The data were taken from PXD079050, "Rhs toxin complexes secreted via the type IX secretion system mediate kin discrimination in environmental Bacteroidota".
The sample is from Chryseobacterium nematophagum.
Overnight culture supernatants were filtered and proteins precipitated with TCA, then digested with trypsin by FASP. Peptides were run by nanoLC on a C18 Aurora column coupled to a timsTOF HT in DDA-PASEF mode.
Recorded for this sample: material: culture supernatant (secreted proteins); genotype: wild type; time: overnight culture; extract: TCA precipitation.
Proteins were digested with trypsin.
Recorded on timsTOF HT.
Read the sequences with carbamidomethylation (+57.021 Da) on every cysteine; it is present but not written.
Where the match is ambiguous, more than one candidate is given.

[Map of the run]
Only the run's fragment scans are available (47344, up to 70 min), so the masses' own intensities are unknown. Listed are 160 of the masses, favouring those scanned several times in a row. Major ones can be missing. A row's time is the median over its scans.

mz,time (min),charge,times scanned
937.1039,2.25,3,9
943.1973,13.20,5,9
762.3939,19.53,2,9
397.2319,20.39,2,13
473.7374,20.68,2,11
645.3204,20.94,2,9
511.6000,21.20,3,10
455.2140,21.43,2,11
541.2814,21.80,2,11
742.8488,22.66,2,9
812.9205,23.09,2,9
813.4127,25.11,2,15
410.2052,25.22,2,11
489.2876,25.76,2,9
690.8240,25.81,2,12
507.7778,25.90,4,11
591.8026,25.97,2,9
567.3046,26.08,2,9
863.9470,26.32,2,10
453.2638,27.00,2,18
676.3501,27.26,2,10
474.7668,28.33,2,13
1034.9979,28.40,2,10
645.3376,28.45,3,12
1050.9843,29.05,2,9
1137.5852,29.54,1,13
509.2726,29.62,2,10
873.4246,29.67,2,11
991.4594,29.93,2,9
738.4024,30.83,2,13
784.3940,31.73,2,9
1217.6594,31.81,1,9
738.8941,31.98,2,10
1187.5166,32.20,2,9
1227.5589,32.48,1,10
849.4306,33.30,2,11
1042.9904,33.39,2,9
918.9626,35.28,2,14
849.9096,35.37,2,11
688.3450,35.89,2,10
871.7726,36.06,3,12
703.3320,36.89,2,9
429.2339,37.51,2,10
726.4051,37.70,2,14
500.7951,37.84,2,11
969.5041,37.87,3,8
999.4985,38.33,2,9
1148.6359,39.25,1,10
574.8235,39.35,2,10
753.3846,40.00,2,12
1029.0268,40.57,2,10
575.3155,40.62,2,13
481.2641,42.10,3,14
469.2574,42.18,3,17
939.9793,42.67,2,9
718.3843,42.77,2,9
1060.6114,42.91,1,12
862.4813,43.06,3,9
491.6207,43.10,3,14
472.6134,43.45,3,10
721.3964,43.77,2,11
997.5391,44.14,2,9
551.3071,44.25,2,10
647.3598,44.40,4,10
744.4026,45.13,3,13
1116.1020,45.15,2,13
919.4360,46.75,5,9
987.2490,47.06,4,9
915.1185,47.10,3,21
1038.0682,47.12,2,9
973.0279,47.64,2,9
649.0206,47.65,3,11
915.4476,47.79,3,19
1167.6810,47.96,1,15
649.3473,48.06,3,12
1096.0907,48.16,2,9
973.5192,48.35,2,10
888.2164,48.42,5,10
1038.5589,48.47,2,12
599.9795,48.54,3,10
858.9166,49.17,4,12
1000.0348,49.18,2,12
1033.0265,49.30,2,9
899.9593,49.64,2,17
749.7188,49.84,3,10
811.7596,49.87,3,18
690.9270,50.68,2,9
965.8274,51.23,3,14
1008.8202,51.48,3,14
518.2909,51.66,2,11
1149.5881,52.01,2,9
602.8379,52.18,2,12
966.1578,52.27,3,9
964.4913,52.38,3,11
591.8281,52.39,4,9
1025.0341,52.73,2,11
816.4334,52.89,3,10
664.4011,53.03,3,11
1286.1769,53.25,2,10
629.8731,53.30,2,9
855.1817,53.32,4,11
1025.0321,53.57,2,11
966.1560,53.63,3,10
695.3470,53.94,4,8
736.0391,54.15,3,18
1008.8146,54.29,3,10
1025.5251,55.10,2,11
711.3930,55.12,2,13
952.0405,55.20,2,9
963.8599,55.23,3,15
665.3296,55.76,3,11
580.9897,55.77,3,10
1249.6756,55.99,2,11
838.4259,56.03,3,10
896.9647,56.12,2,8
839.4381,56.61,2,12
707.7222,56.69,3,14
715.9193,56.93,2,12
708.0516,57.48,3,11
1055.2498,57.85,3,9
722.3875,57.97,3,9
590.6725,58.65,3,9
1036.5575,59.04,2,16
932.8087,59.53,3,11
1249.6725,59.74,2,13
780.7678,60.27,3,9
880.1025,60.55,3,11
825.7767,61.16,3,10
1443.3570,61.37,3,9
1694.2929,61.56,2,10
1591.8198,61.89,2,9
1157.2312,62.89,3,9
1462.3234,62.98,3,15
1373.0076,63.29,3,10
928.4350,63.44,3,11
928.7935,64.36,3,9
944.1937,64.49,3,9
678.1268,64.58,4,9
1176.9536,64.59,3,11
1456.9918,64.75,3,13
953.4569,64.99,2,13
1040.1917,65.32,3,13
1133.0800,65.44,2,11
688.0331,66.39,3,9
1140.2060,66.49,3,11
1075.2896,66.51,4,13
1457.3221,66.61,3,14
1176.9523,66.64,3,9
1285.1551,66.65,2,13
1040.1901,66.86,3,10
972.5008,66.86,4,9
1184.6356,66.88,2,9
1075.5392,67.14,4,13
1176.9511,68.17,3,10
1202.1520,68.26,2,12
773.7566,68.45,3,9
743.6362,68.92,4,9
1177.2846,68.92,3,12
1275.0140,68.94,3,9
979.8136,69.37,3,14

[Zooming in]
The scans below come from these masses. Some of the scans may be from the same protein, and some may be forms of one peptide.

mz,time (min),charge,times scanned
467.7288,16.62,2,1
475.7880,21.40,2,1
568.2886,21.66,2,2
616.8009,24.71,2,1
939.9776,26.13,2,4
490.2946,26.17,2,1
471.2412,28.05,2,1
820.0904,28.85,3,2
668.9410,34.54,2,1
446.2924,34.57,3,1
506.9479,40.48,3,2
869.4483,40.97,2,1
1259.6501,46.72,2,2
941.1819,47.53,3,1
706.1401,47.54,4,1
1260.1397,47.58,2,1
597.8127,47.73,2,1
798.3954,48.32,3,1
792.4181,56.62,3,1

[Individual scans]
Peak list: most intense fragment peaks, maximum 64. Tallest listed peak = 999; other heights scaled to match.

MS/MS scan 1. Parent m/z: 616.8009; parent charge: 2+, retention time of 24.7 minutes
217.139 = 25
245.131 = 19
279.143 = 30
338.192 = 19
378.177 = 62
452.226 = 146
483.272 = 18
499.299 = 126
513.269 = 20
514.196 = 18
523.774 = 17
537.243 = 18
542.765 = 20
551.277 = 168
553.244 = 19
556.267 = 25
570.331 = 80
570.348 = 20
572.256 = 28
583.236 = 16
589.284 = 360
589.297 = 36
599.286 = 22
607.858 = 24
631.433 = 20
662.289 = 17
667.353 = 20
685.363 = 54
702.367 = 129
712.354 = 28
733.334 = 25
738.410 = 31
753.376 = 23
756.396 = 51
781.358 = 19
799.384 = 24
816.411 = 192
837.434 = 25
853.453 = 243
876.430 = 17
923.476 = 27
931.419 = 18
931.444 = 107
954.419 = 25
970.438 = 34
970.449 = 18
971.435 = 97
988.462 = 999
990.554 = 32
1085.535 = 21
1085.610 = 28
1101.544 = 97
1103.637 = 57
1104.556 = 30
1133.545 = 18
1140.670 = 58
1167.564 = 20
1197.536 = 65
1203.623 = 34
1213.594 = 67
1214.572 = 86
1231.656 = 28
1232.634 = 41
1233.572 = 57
Marked peaks: 988.462 is y8, 589.284 is y4, 816.411 is y6, 551.277 is y9++, 452.226 is y3, 702.367 is y5, 931.444 is y7, 971.435 is y8-NH3, 1101.544 is y9, 572.256 is y4-NH3, 217.139 is a2, 799.384 is y6-NH3, 753.376 is a7, 542.765 is y9-NH3++, 245.131 is b2, 781.358 is b7, 514.196 is b5-NH3, 970.449 is y8-H2O
Putative peptide: MIGDNIHNYR, 0.99
Source protein: L-glutamate gamma-semialdehyde dehydrogenase (pruA, A0A3M7LAH3)

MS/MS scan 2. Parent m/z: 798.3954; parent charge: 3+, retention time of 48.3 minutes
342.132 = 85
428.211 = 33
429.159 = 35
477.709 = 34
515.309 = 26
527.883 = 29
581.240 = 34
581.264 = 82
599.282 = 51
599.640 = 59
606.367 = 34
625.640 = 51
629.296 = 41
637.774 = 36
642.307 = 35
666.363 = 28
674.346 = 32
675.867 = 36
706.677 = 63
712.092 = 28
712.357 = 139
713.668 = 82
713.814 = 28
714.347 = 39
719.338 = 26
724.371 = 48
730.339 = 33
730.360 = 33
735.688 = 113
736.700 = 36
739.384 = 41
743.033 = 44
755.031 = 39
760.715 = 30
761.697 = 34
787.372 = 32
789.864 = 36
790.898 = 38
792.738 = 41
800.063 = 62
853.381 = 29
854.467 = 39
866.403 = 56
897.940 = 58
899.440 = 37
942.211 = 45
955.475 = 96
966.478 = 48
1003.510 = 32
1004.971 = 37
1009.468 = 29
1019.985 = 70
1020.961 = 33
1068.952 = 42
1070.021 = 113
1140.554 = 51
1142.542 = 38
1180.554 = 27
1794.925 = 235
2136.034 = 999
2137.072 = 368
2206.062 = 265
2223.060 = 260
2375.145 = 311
Marked peaks: 2136.034 is y19, 2206.062 is y20-NH3, 2223.060 is y20, 1794.925 is y16, 955.475 is y17++, 342.132 is int(PED), 581.264 is b6-H2O, 1019.985 is y18++, 897.940 is y16++, 1140.554 is y21++, 966.478 is y8, 666.363 is y12-H2O++
Putative peptide: IGSPEDPSNFVNAVIDKNSFDK, 0.90
Source protein: L-glutamate gamma-semialdehyde dehydrogenase (pruA, A0A3M7LAH3)

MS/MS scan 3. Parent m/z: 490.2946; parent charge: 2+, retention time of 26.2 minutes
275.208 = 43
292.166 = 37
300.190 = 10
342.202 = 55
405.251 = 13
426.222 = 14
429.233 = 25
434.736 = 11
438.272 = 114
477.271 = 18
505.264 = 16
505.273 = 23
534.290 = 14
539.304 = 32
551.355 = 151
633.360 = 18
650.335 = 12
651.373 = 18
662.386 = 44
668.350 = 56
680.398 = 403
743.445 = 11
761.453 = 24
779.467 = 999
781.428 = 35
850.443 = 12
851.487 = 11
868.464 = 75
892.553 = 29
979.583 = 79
Marked peaks: 779.467 is y6, 680.398 is y5, 551.355 is y4, 438.272 is y3, 979.583 is parent, 342.202 is int(IVE), 662.386 is y5-H2O, 275.208 is y2, 292.166 is int(YK), 892.553 is y7, 429.233 is b4, 761.453 is y6-H2O, 505.264 is int(VEIY), 534.290 is int(EIYK), 405.251 is int(IYK), 300.190 is b3
Putative peptide: SIVEIYKK, 0.99
Source protein: DUF2147 domain-containing protein (D1631_06540, A0A3M7L9J9)
Probable second peptide in the scan: ISIELHNR (2+), giving 426.222 is y3, 539.304 is y4, 668.350 is y5, 781.428 is y6, 868.464 is y7

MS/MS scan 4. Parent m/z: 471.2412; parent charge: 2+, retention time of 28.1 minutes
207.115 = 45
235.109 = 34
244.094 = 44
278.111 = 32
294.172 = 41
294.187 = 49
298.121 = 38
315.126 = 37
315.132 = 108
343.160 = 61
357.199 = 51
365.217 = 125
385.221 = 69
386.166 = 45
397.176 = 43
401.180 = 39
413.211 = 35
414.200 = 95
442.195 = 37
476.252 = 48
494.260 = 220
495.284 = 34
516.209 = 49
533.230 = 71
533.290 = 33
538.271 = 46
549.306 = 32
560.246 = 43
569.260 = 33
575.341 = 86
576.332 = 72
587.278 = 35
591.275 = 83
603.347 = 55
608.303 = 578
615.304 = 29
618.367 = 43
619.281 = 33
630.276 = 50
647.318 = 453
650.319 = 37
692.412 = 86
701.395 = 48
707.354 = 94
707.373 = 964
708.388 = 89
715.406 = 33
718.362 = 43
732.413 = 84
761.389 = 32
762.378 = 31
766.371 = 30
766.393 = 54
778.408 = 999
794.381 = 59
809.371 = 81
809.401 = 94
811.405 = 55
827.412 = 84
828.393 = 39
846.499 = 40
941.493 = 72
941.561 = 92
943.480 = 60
Marked peaks: 778.408 is y7, 707.373 is y6, 608.303 is y5, 494.260 is y4, 365.217 is y3, 315.132 is int(NEA), 414.200 is int(AVNE), 591.275 is y5-NH3, 343.160 is int(VNE), 476.252 is y4-H2O, 207.115 is a2, 244.094 is int(NE), 235.109 is b2, 761.389 is y7-NH3
Putative peptide: YAVNEAFK, 0.99
Source protein: L-glutamate gamma-semialdehyde dehydrogenase (pruA, A0A3M7LAH3)

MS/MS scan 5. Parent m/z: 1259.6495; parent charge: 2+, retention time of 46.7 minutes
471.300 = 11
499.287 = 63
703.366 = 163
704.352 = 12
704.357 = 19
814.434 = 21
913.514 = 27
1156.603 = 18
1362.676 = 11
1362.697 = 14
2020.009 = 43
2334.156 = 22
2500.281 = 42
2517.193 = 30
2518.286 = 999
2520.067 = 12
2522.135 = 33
Marked peaks: 2518.286 is parent, 703.366 is y7, 499.287 is b5, 2020.009 is y19, 913.514 is b9, 2334.156 is y22, 814.434 is b8, 1156.603 is b11, 1362.697 is y13
Putative peptide: AISQVPFAVNEPVNSYVPGSSEVK, 0.90
Source protein: L-glutamate gamma-semialdehyde dehydrogenase (pruA, A0A3M7LAH3)

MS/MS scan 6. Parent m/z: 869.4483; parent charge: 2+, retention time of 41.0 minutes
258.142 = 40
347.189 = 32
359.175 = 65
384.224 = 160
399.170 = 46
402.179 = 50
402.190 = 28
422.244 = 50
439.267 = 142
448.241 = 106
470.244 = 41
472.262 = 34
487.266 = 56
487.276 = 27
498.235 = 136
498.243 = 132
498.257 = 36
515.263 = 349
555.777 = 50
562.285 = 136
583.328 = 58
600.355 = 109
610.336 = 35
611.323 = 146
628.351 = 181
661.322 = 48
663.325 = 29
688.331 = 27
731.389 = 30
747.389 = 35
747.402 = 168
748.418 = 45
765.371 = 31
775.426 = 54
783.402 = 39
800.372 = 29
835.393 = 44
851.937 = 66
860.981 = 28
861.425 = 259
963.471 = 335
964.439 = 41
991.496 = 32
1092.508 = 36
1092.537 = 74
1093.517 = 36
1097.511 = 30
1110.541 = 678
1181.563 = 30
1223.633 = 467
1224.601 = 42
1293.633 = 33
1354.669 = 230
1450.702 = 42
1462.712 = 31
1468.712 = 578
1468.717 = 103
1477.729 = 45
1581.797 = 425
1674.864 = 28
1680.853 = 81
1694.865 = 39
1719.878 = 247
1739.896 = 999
Marked peaks: 1110.541 is y10, 1468.712 is y13, 1223.633 is y11, 1581.797 is y14, 515.263 is b5, 963.471 is y9, 1354.669 is y12, 628.351 is b6, 747.402 is y7, 384.224 is b4, 611.323 is b6-NH3, 498.235 is b5-NH3, 562.285 is y5, 600.355 is a6, 448.241 is y4, 1680.853 is y15, 1092.537 is y10-H2O, 359.175 is int(INM), 775.426 is b7, 555.777 is y10++, 1450.702 is y13-H2O, 258.142 is y2-H2O, 1093.517 is y10-NH3, 610.336 is b6-H2O, 472.262 is int(INMI), 347.189 is y3, 991.496 is b9, 1462.712 is b14
Putative peptide: GVINMIFTDGKNTAEK, 0.99
Source protein: L-glutamate gamma-semialdehyde dehydrogenase (pruA, A0A3M7LAH3)

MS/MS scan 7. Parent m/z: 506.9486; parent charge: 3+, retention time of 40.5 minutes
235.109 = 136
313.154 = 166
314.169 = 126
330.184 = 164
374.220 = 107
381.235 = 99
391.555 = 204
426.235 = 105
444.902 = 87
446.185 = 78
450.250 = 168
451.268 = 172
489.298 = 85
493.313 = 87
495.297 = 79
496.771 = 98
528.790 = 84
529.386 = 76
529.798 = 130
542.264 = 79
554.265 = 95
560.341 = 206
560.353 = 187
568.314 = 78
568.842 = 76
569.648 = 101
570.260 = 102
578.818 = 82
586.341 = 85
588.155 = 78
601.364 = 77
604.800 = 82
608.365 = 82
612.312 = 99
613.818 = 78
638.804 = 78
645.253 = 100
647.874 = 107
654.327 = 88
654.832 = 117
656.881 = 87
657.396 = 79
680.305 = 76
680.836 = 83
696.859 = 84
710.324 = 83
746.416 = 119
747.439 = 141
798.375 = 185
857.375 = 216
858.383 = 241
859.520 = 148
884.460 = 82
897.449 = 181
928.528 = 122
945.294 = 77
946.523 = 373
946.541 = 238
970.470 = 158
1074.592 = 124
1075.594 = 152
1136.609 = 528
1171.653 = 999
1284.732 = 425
Marked peaks: 1171.653 is y10, 1284.732 is y11, 946.541 is y8, 560.341 is y5, 330.184 is b3-H2O, 1075.594 is y9 isotope, 859.520 is y7, 235.109 is b2, 1074.592 is y9, 928.528 is y8-H2O, 746.416 is y6, 426.235 is int(IPQS), 612.312 is int(PQSLW), 489.298 is y4, 528.790 is y9-H2O++
Putative peptide: AYIPQSLWADVKK, 0.99
Source protein: L-glutamate gamma-semialdehyde dehydrogenase (pruA, A0A3M7LAH3)
Probable second peptide in the scan: DVVTHIEYDAFGR (3+), giving 314.169 is b3, 450.250 is y4, 857.375 is y7, 970.470 is y8

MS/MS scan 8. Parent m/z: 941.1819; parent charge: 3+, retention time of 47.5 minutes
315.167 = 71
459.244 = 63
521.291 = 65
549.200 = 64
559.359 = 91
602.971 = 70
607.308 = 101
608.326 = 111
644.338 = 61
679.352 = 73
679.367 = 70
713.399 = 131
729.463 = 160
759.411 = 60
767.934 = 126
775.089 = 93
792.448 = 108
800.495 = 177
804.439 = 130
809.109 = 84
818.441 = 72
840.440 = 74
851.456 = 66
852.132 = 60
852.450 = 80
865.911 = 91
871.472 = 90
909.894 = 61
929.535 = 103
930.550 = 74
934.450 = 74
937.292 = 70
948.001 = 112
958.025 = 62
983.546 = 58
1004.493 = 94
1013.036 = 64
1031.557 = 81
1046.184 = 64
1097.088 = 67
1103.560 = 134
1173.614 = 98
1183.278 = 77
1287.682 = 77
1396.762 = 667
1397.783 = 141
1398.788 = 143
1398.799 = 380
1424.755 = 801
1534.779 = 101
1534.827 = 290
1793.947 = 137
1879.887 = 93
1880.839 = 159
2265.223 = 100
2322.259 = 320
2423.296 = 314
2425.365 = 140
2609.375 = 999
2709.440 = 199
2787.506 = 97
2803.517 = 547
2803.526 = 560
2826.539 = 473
Marked peaks: 2609.375 is y26, 1424.755 is b14, 1396.762 is a14, 2322.259 is y23, 2423.296 is y24, 1534.827 is y15, 800.495 is y8, 729.463 is y7, 1398.788 is y14 isotope, 1397.783 is y14, 1793.947 is b18, 1103.560 is b11, 767.934 is y15++, 929.535 is y9, 2265.223 is y22, 1173.614 is b24-H2O++, 1004.493 is b10, 559.359 is y5, 1031.557 is y20-H2O++, 1287.682 is b13, 840.440 is b17++, 851.456 is y17-NH3++, 644.338 is b13++, 759.411 is y15-NH3++
Putative peptide: IVGETGGKDFVIAHPSANVEAVATALVR, 0.99
Source protein: L-glutamate gamma-semialdehyde dehydrogenase (pruA, A0A3M7LAH3)

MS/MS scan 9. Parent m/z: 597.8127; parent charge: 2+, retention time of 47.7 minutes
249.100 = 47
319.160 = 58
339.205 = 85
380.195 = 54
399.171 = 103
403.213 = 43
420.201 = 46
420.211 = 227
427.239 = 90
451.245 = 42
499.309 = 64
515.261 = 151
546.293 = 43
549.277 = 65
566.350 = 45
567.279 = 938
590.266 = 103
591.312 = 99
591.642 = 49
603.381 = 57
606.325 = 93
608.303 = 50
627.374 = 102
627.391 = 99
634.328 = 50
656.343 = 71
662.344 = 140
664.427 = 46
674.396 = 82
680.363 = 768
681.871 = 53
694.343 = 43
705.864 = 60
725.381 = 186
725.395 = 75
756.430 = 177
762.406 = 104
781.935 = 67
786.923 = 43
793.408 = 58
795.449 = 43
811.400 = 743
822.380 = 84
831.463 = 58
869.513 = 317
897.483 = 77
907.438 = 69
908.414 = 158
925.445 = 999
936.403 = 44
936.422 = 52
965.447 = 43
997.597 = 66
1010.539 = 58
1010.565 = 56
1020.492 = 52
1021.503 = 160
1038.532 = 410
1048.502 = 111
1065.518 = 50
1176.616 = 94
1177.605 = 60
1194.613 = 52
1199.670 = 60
Compared with scan 6, this peptide measures about 543.27 Da lighter. Shared peaks include scan 6's b5. Moved by the same mass: scan 6's y9 to 420.211 (y4 here), y10 to 567.279 (y5 here), y11 to 680.363 (y6 here), y12 to 811.400 (y7 here), y13 to 925.445 (y8 here).
Marked peaks: 925.445 is y8, 567.279 is y5, 680.363 is y6, 811.400 is y7, 1038.532 is y9, 420.211 is y4, 1021.503 is y9-NH3, 908.414 is y8-NH3, 515.261 is b5, 662.344 is y6-H2O, 1048.502 is b10, 907.438 is y8-H2O, 549.277 is y5-H2O, 319.160 is y3, 1194.613 is parent
Putative peptide: GVINMIFTDGK, 0.99
Source protein: L-glutamate gamma-semialdehyde dehydrogenase (pruA, A0A3M7LAH3)

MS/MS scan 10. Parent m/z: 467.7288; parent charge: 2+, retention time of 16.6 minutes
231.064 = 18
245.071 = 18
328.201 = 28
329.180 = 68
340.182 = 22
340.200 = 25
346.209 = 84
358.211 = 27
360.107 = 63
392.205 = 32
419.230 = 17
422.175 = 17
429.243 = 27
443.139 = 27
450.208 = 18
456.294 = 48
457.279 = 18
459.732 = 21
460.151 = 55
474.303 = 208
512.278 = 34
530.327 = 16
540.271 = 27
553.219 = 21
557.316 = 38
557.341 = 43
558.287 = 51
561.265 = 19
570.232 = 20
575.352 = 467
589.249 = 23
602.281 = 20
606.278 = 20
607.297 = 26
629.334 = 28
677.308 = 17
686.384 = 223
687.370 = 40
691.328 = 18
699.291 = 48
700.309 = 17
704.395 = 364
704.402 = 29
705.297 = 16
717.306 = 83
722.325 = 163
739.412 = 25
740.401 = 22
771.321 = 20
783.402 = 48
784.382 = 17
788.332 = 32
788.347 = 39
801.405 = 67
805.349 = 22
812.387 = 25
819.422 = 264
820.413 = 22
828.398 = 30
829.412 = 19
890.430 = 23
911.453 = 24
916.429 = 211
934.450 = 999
Marked peaks: 934.450 is parent, 575.352 is y5, 704.395 is y6, 819.422 is y7, 686.384 is y6-H2O, 474.303 is y4, 346.209 is y3, 717.306 is b6, 329.180 is y3-NH3, 801.405 is y7-H2O, 360.107 is b3, 699.291 is b6-H2O, 456.294 is y4-H2O, 557.341 is y5-H2O, 687.370 is y6-NH3, 788.347 is b7, 328.201 is y3-H2O, 358.211 is int(TKQ), 429.243 is int(TKQA), 443.139 is b4-H2O, 340.200 is int(TKQ-H2O), 589.249 is b5, 771.321 is b7-NH3, 457.279 is y4-NH3, 231.064 is b2
Putative peptide: DDETKQAK, 0.99
Source protein: DUF2147 domain-containing protein (D1631_06540, A0A3M7L9J9)

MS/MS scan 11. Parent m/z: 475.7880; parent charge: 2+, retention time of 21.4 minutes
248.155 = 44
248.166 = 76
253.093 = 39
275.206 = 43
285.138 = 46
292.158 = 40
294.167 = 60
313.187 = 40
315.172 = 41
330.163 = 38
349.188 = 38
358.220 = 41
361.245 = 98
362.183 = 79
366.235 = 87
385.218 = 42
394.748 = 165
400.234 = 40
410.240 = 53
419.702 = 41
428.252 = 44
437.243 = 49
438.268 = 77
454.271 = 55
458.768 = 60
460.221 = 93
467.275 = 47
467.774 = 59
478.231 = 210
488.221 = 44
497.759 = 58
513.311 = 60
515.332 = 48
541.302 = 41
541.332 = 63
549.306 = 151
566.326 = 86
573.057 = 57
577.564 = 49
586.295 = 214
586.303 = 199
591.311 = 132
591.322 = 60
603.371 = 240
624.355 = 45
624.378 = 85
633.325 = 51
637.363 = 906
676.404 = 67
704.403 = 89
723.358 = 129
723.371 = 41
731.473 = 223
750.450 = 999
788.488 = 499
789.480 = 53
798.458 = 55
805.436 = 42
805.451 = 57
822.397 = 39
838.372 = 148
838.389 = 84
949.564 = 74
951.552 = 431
Marked peaks: 750.450 is y6, 637.363 is y5, 566.326 is y4, 438.268 is y3, 467.275 is parent-NH3++, 275.206 is y2, 313.187 is int(IAQ)
Putative peptide: SLIAQYKK, 0.99
Source protein: L-glutamate gamma-semialdehyde dehydrogenase (pruA, A0A3M7LAH3)
Probable second peptide in the scan: YGKELLTK (2+), giving 361.245 is y3, 478.231 is b4, 591.311 is b5, 603.371 is y5, 788.488 is y7, 805.436 is b7

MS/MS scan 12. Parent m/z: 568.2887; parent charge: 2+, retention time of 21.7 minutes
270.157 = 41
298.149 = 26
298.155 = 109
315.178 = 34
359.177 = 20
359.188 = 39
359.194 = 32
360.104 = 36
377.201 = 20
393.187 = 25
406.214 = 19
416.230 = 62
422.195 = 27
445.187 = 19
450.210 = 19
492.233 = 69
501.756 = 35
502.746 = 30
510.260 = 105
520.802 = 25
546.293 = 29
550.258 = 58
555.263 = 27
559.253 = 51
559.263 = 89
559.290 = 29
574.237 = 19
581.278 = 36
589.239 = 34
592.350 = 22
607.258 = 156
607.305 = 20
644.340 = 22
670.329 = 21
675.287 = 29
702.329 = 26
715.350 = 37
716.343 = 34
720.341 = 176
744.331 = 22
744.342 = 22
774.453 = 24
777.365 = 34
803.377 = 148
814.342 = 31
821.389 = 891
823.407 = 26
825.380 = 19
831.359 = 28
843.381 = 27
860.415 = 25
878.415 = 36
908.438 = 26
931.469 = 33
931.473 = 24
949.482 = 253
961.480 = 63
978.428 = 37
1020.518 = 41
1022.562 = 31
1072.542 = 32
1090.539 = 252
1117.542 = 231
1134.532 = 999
Marked peaks: 821.389 is y7, 949.482 is y8, 720.341 is y6, 607.258 is y5, 803.377 is y7-H2O, 298.155 is b2-NH3, 492.233 is y4, 416.230 is b3, 360.104 is int(DDE), 589.239 is y5-H2O, 315.178 is b2, 359.194 is y3-H2O, 559.290 is parent-H2O++, 702.329 is y6-H2O, 931.473 is y8-H2O, 644.340 is b5, 377.201 is y3
Putative peptide: WKTIDDETK, 0.99
Source protein: DUF2147 domain-containing protein (D1631_06540, A0A3M7L9J9)

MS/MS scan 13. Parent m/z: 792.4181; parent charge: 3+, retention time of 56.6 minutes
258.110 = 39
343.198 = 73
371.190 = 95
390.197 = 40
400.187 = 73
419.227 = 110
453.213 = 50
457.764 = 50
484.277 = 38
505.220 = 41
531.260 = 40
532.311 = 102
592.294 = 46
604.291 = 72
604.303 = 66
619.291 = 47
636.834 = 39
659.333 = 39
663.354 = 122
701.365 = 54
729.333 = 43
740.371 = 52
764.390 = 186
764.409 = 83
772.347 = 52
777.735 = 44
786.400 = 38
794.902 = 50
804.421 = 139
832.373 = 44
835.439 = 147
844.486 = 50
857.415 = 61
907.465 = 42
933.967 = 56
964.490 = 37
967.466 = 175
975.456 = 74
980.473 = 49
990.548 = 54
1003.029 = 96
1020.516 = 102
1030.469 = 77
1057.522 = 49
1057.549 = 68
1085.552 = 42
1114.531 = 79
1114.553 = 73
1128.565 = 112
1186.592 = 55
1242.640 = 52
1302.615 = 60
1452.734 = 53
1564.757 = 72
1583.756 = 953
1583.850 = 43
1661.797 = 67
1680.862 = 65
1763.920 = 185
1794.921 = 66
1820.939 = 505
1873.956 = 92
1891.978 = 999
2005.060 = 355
Marked peaks: 1891.978 is y18, 1820.939 is y17, 2005.060 is y19, 1763.920 is y16, 835.439 is y8, 663.354 is y6, 419.227 is y4, 532.311 is y5, 1020.516 is y10, 1003.029 is y19++, 371.190 is b4, 1873.956 is y18-H2O, 343.198 is a4, 1242.640 is b12, 258.110 is b3, 484.277 is b5
Putative peptide: AADLLAGPYRDVINAATMIGQSK, 0.99
Source protein: L-glutamate gamma-semialdehyde dehydrogenase (pruA, A0A3M7LAH3)

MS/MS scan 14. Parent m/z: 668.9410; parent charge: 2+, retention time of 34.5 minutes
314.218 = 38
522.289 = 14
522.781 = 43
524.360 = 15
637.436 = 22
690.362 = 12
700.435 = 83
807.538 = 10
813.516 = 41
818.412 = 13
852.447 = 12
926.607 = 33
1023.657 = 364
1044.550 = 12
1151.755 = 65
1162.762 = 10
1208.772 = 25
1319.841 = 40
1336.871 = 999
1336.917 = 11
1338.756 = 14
Marked peaks: 1336.871 is parent, 1023.657 is y9, 700.435 is y6, 1151.755 is y10, 813.516 is y7, 314.218 is b3, 926.607 is y8, 1208.772 is y11, 637.436 is b6, 524.360 is b5, 1162.762 is b11, 807.538 is b8
Putative peptide: KGKPILGLEIIR, 0.99
Source protein: DUF2147 domain-containing protein (D1631_06540, A0A3M7L9J9)

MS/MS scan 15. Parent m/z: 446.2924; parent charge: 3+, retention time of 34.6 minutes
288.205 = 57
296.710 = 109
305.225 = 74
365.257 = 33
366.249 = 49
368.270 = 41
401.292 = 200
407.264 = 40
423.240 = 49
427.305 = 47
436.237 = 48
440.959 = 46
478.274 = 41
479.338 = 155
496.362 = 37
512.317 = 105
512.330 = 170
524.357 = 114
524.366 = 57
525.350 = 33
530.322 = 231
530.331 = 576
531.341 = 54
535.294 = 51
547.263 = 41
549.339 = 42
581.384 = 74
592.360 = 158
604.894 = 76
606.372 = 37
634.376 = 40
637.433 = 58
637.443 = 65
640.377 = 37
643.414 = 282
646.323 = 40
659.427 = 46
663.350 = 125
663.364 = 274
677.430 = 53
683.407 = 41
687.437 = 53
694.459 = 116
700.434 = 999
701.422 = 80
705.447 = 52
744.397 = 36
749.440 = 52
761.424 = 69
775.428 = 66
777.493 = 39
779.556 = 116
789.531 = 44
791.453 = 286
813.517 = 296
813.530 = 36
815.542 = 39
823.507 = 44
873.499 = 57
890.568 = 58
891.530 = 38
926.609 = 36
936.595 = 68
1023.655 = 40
The same neutral mass as scan 14, at another charge and at about the same time. The peaks in common include scan 14's b5, b6, y6, y7, y8 and y9.
Marked peaks: 700.434 is y6, 530.331 is y4, 813.517 is y7, 643.414 is y5, 401.292 is y3, 512.330 is y9++, 694.459 is b7, 524.357 is b5, 512.317 is y4-H2O, 604.894 is y11++, 936.595 is b9, 637.443 is b6, 288.205 is y2, 677.430 is b7-NH3, 789.531 is b8-H2O, 683.407 is y6-NH3, 407.264 is y7++, 1023.655 is y9, 496.362 is a5, 926.609 is y8
Putative peptide: KGKPILGLEIIR, 0.99
Source protein: DUF2147 domain-containing protein (D1631_06540, A0A3M7L9J9)

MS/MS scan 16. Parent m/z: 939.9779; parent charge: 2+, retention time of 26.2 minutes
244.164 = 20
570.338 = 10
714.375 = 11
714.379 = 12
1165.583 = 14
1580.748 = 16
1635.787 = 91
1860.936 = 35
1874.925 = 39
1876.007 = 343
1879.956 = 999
Marked peaks: 1635.787 is b16, 244.164 is y2, 1580.748 is y15, 1165.583 is y11, 714.379 is b7, 714.375 is y7-NH3
Putative peptide: GLKKDGDEFTGGTITDPK, 0.60; else anything else, 0.40
Source protein: DUF2147 domain-containing protein (D1631_06540, A0A3M7L9J9), if the peptide is right

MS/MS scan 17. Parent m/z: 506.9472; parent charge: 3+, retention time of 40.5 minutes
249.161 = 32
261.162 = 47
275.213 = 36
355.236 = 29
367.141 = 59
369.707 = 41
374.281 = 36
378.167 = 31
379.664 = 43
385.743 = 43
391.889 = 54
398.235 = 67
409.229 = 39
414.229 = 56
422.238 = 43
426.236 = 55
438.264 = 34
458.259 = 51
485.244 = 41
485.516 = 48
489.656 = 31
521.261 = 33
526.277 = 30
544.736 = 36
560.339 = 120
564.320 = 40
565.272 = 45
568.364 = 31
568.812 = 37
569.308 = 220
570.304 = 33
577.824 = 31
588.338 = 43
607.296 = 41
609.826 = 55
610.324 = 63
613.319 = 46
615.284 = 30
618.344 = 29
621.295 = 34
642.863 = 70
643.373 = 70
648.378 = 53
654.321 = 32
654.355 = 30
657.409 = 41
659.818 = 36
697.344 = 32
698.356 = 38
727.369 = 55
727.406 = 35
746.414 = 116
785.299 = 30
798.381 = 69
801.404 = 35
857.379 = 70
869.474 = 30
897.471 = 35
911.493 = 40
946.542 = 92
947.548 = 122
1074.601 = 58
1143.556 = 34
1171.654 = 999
The same precursor as scan 7 and at about the same time. Recurring here: scan 7's y5, y6, y8, y9 and y10.
Marked peaks: 1171.654 is y10, 560.339 is y5, 746.414 is y6, 946.542 is y8, 642.863 is y11++, 1074.601 is y9, 426.236 is int(IPQS), 374.281 is y3, 275.213 is y2, 577.824 is y10-NH3++
Putative peptide: AYIPQSLWADVKK, 0.99
Source protein: L-glutamate gamma-semialdehyde dehydrogenase (pruA, A0A3M7LAH3)

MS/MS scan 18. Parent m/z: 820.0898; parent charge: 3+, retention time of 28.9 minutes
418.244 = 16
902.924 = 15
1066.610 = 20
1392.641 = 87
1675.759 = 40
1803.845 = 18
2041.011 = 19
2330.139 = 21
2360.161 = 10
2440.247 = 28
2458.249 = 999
Marked peaks: 2458.249 is parent, 1392.641 is y11, 1675.759 is y14, 1066.610 is b10, 2041.011 is b18, 1803.845 is y15, 418.244 is y3
Putative peptide: VSQ(+0.98)LLIKPADPNCTVCKDDRK, 0.40; else VSQLLIKPADPNCTVCKDDRK selected as M+1, 0.15; else anything else, 0.45
Either deamidation, or the instrument picked a heavier isotope.
Source protein: DUF2147 domain-containing protein (D1631_06540, A0A3M7L9J9), if the peptide is right

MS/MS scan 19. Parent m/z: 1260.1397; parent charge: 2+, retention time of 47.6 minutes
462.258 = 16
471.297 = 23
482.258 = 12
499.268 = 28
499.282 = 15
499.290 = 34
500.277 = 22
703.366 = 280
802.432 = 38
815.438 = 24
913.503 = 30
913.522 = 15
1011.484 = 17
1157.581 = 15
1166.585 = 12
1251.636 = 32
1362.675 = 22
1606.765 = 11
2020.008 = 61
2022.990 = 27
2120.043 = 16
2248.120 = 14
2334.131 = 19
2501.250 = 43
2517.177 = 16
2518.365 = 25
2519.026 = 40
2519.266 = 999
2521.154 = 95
Against scan 5, this peptide measures about 0.98 Da heavier. Recurring here: that scan's b5, b9, y7 and y13. Moved by the same mass: scan 5's b11 to 1157.581.
Marked peaks: 2519.266 is parent, 703.366 is y7, 802.432 is y8, 499.290 is b5, 1251.636 is parent-NH3++, 471.297 is a5, 1362.675 is y13, 462.258 is y4, 2120.043 is y20, 1157.581 is b11, 913.522 is b9, 2248.120 is y21, 1166.585 is y11, 482.258 is b5-NH3, 1606.765 is y15
Putative peptide: AISQVPFAVN(+0.98)EPVNSYVPGSSEVK, 0.55; else AISQ(+0.98)VPFAVNEPVNSYVPGSSEVK, 0.30; else anything else, 0.15
The site of the modification is ambiguous.
Source protein: L-glutamate gamma-semialdehyde dehydrogenase (pruA, A0A3M7LAH3)

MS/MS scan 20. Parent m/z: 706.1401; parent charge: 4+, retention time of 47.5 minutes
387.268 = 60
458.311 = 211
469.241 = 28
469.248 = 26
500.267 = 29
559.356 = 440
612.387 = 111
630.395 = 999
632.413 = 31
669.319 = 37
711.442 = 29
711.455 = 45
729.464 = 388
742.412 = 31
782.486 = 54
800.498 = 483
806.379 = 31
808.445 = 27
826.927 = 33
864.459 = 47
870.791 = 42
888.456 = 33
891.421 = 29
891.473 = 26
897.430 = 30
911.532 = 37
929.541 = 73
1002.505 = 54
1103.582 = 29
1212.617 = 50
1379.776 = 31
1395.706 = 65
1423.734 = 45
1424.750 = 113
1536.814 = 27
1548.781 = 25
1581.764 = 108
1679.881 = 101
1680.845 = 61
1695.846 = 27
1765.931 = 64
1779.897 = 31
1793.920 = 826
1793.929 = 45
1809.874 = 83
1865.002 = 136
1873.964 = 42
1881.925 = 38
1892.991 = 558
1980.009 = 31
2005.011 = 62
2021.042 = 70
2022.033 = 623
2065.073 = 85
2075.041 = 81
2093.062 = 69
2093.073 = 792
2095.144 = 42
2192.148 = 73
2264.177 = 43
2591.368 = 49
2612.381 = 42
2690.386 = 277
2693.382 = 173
Same neutral mass as scan 8, in a different charge state and at about the same time. Recurring here: that scan's b11, b14, b18, y5, y7, y8 and y9.
Marked peaks: 630.395 is y6, 1793.920 is b18, 2022.033 is b20, 1892.991 is b19, 800.498 is y8, 559.356 is y5, 729.464 is y7, 2690.386 is y27-H2O, 458.311 is y4, 1865.002 is a19, 1424.750 is b14, 612.387 is y6-H2O, 1679.881 is b17, 2065.073 is a21, 2075.041 is b21-H2O, 2192.148 is b22, 929.541 is y9, 2093.062 is b21, 1765.931 is a18, 2005.011 is b20-NH3, 387.268 is y3, 1002.505 is b20-H2O++, 782.486 is y8-H2O, 2591.368 is y26-H2O, 711.455 is y7-H2O, 911.532 is y9-H2O, 888.456 is b18-H2O++, 742.412 is b8, 1379.776 is y14-H2O, 500.267 is b5, 1103.582 is b11, 469.241 is int(PSANV), 808.445 is y24+++
Putative peptide: IVGETGGKDFVIAHPSANVEAVATALVR, 0.99
Source protein: L-glutamate gamma-semialdehyde dehydrogenase (pruA, A0A3M7LAH3)

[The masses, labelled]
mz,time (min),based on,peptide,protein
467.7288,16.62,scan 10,DDETKQAK,DUF2147 domain-containing protein (A0A3M7L9J9)
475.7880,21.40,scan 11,SLIAQYKK,pruA
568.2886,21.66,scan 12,WKTIDDETK,DUF2147 domain-containing protein (A0A3M7L9J9)
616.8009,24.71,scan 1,MIGDNIHNYR,pruA
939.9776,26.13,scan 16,GLKKDGDEFTGGTITDPK (uncertain),"DUF2147 domain-containing protein (A0A3M7L9J9), if the peptide is right"
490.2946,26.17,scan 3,SIVEIYKK,DUF2147 domain-containing protein (A0A3M7L9J9)
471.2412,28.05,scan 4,YAVNEAFK,pruA
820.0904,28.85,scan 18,VSQ(+0.98)LLIKPADPNCTVCKDDRK (only a guess),"DUF2147 domain-containing protein (A0A3M7L9J9), if the peptide is right"
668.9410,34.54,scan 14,KGKPILGLEIIR,DUF2147 domain-containing protein (A0A3M7L9J9)
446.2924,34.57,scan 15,KGKPILGLEIIR,DUF2147 domain-containing protein (A0A3M7L9J9)
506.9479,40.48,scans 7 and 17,AYIPQSLWADVKK,pruA
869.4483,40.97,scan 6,GVINMIFTDGKNTAEK,pruA
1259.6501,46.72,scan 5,AISQVPFAVNEPVNSYVPGSSEVK,pruA
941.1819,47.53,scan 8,IVGETGGKDFVIAHPSANVEAVATALVR,pruA
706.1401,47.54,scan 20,IVGETGGKDFVIAHPSANVEAVATALVR,pruA
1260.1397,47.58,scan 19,AISQVPFAVN(+0.98)EPVNSYVPGSSEVK (site uncertain),pruA
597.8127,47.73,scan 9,GVINMIFTDGK,pruA
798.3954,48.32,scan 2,IGSPEDPSNFVNAVIDKNSFDK,pruA
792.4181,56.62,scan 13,AADLLAGPYRDVINAATMIGQSK,pruA

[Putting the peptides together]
- Scans 1, 2, 4, 5, 6, 7, 8, 9, 11, 13, 17, 19 and 20: 10 peptides of L-glutamate gamma-semialdehyde dehydrogenase (pruA, A0A3M7LAH3). These scans cover residues 4-35, 110-132, 236-251, 276-285, 290-317, 333-345, 356-377 and 466-473 of its 541 residues.
- Scans 3, 10, 12, 14 and 15: 4 peptides of DUF2147 domain-containing protein (D1631_06540, A0A3M7L9J9). These scans cover residues 25-44 and 73-84 of its 139 residues. Scans 16 and 18 may belong here too.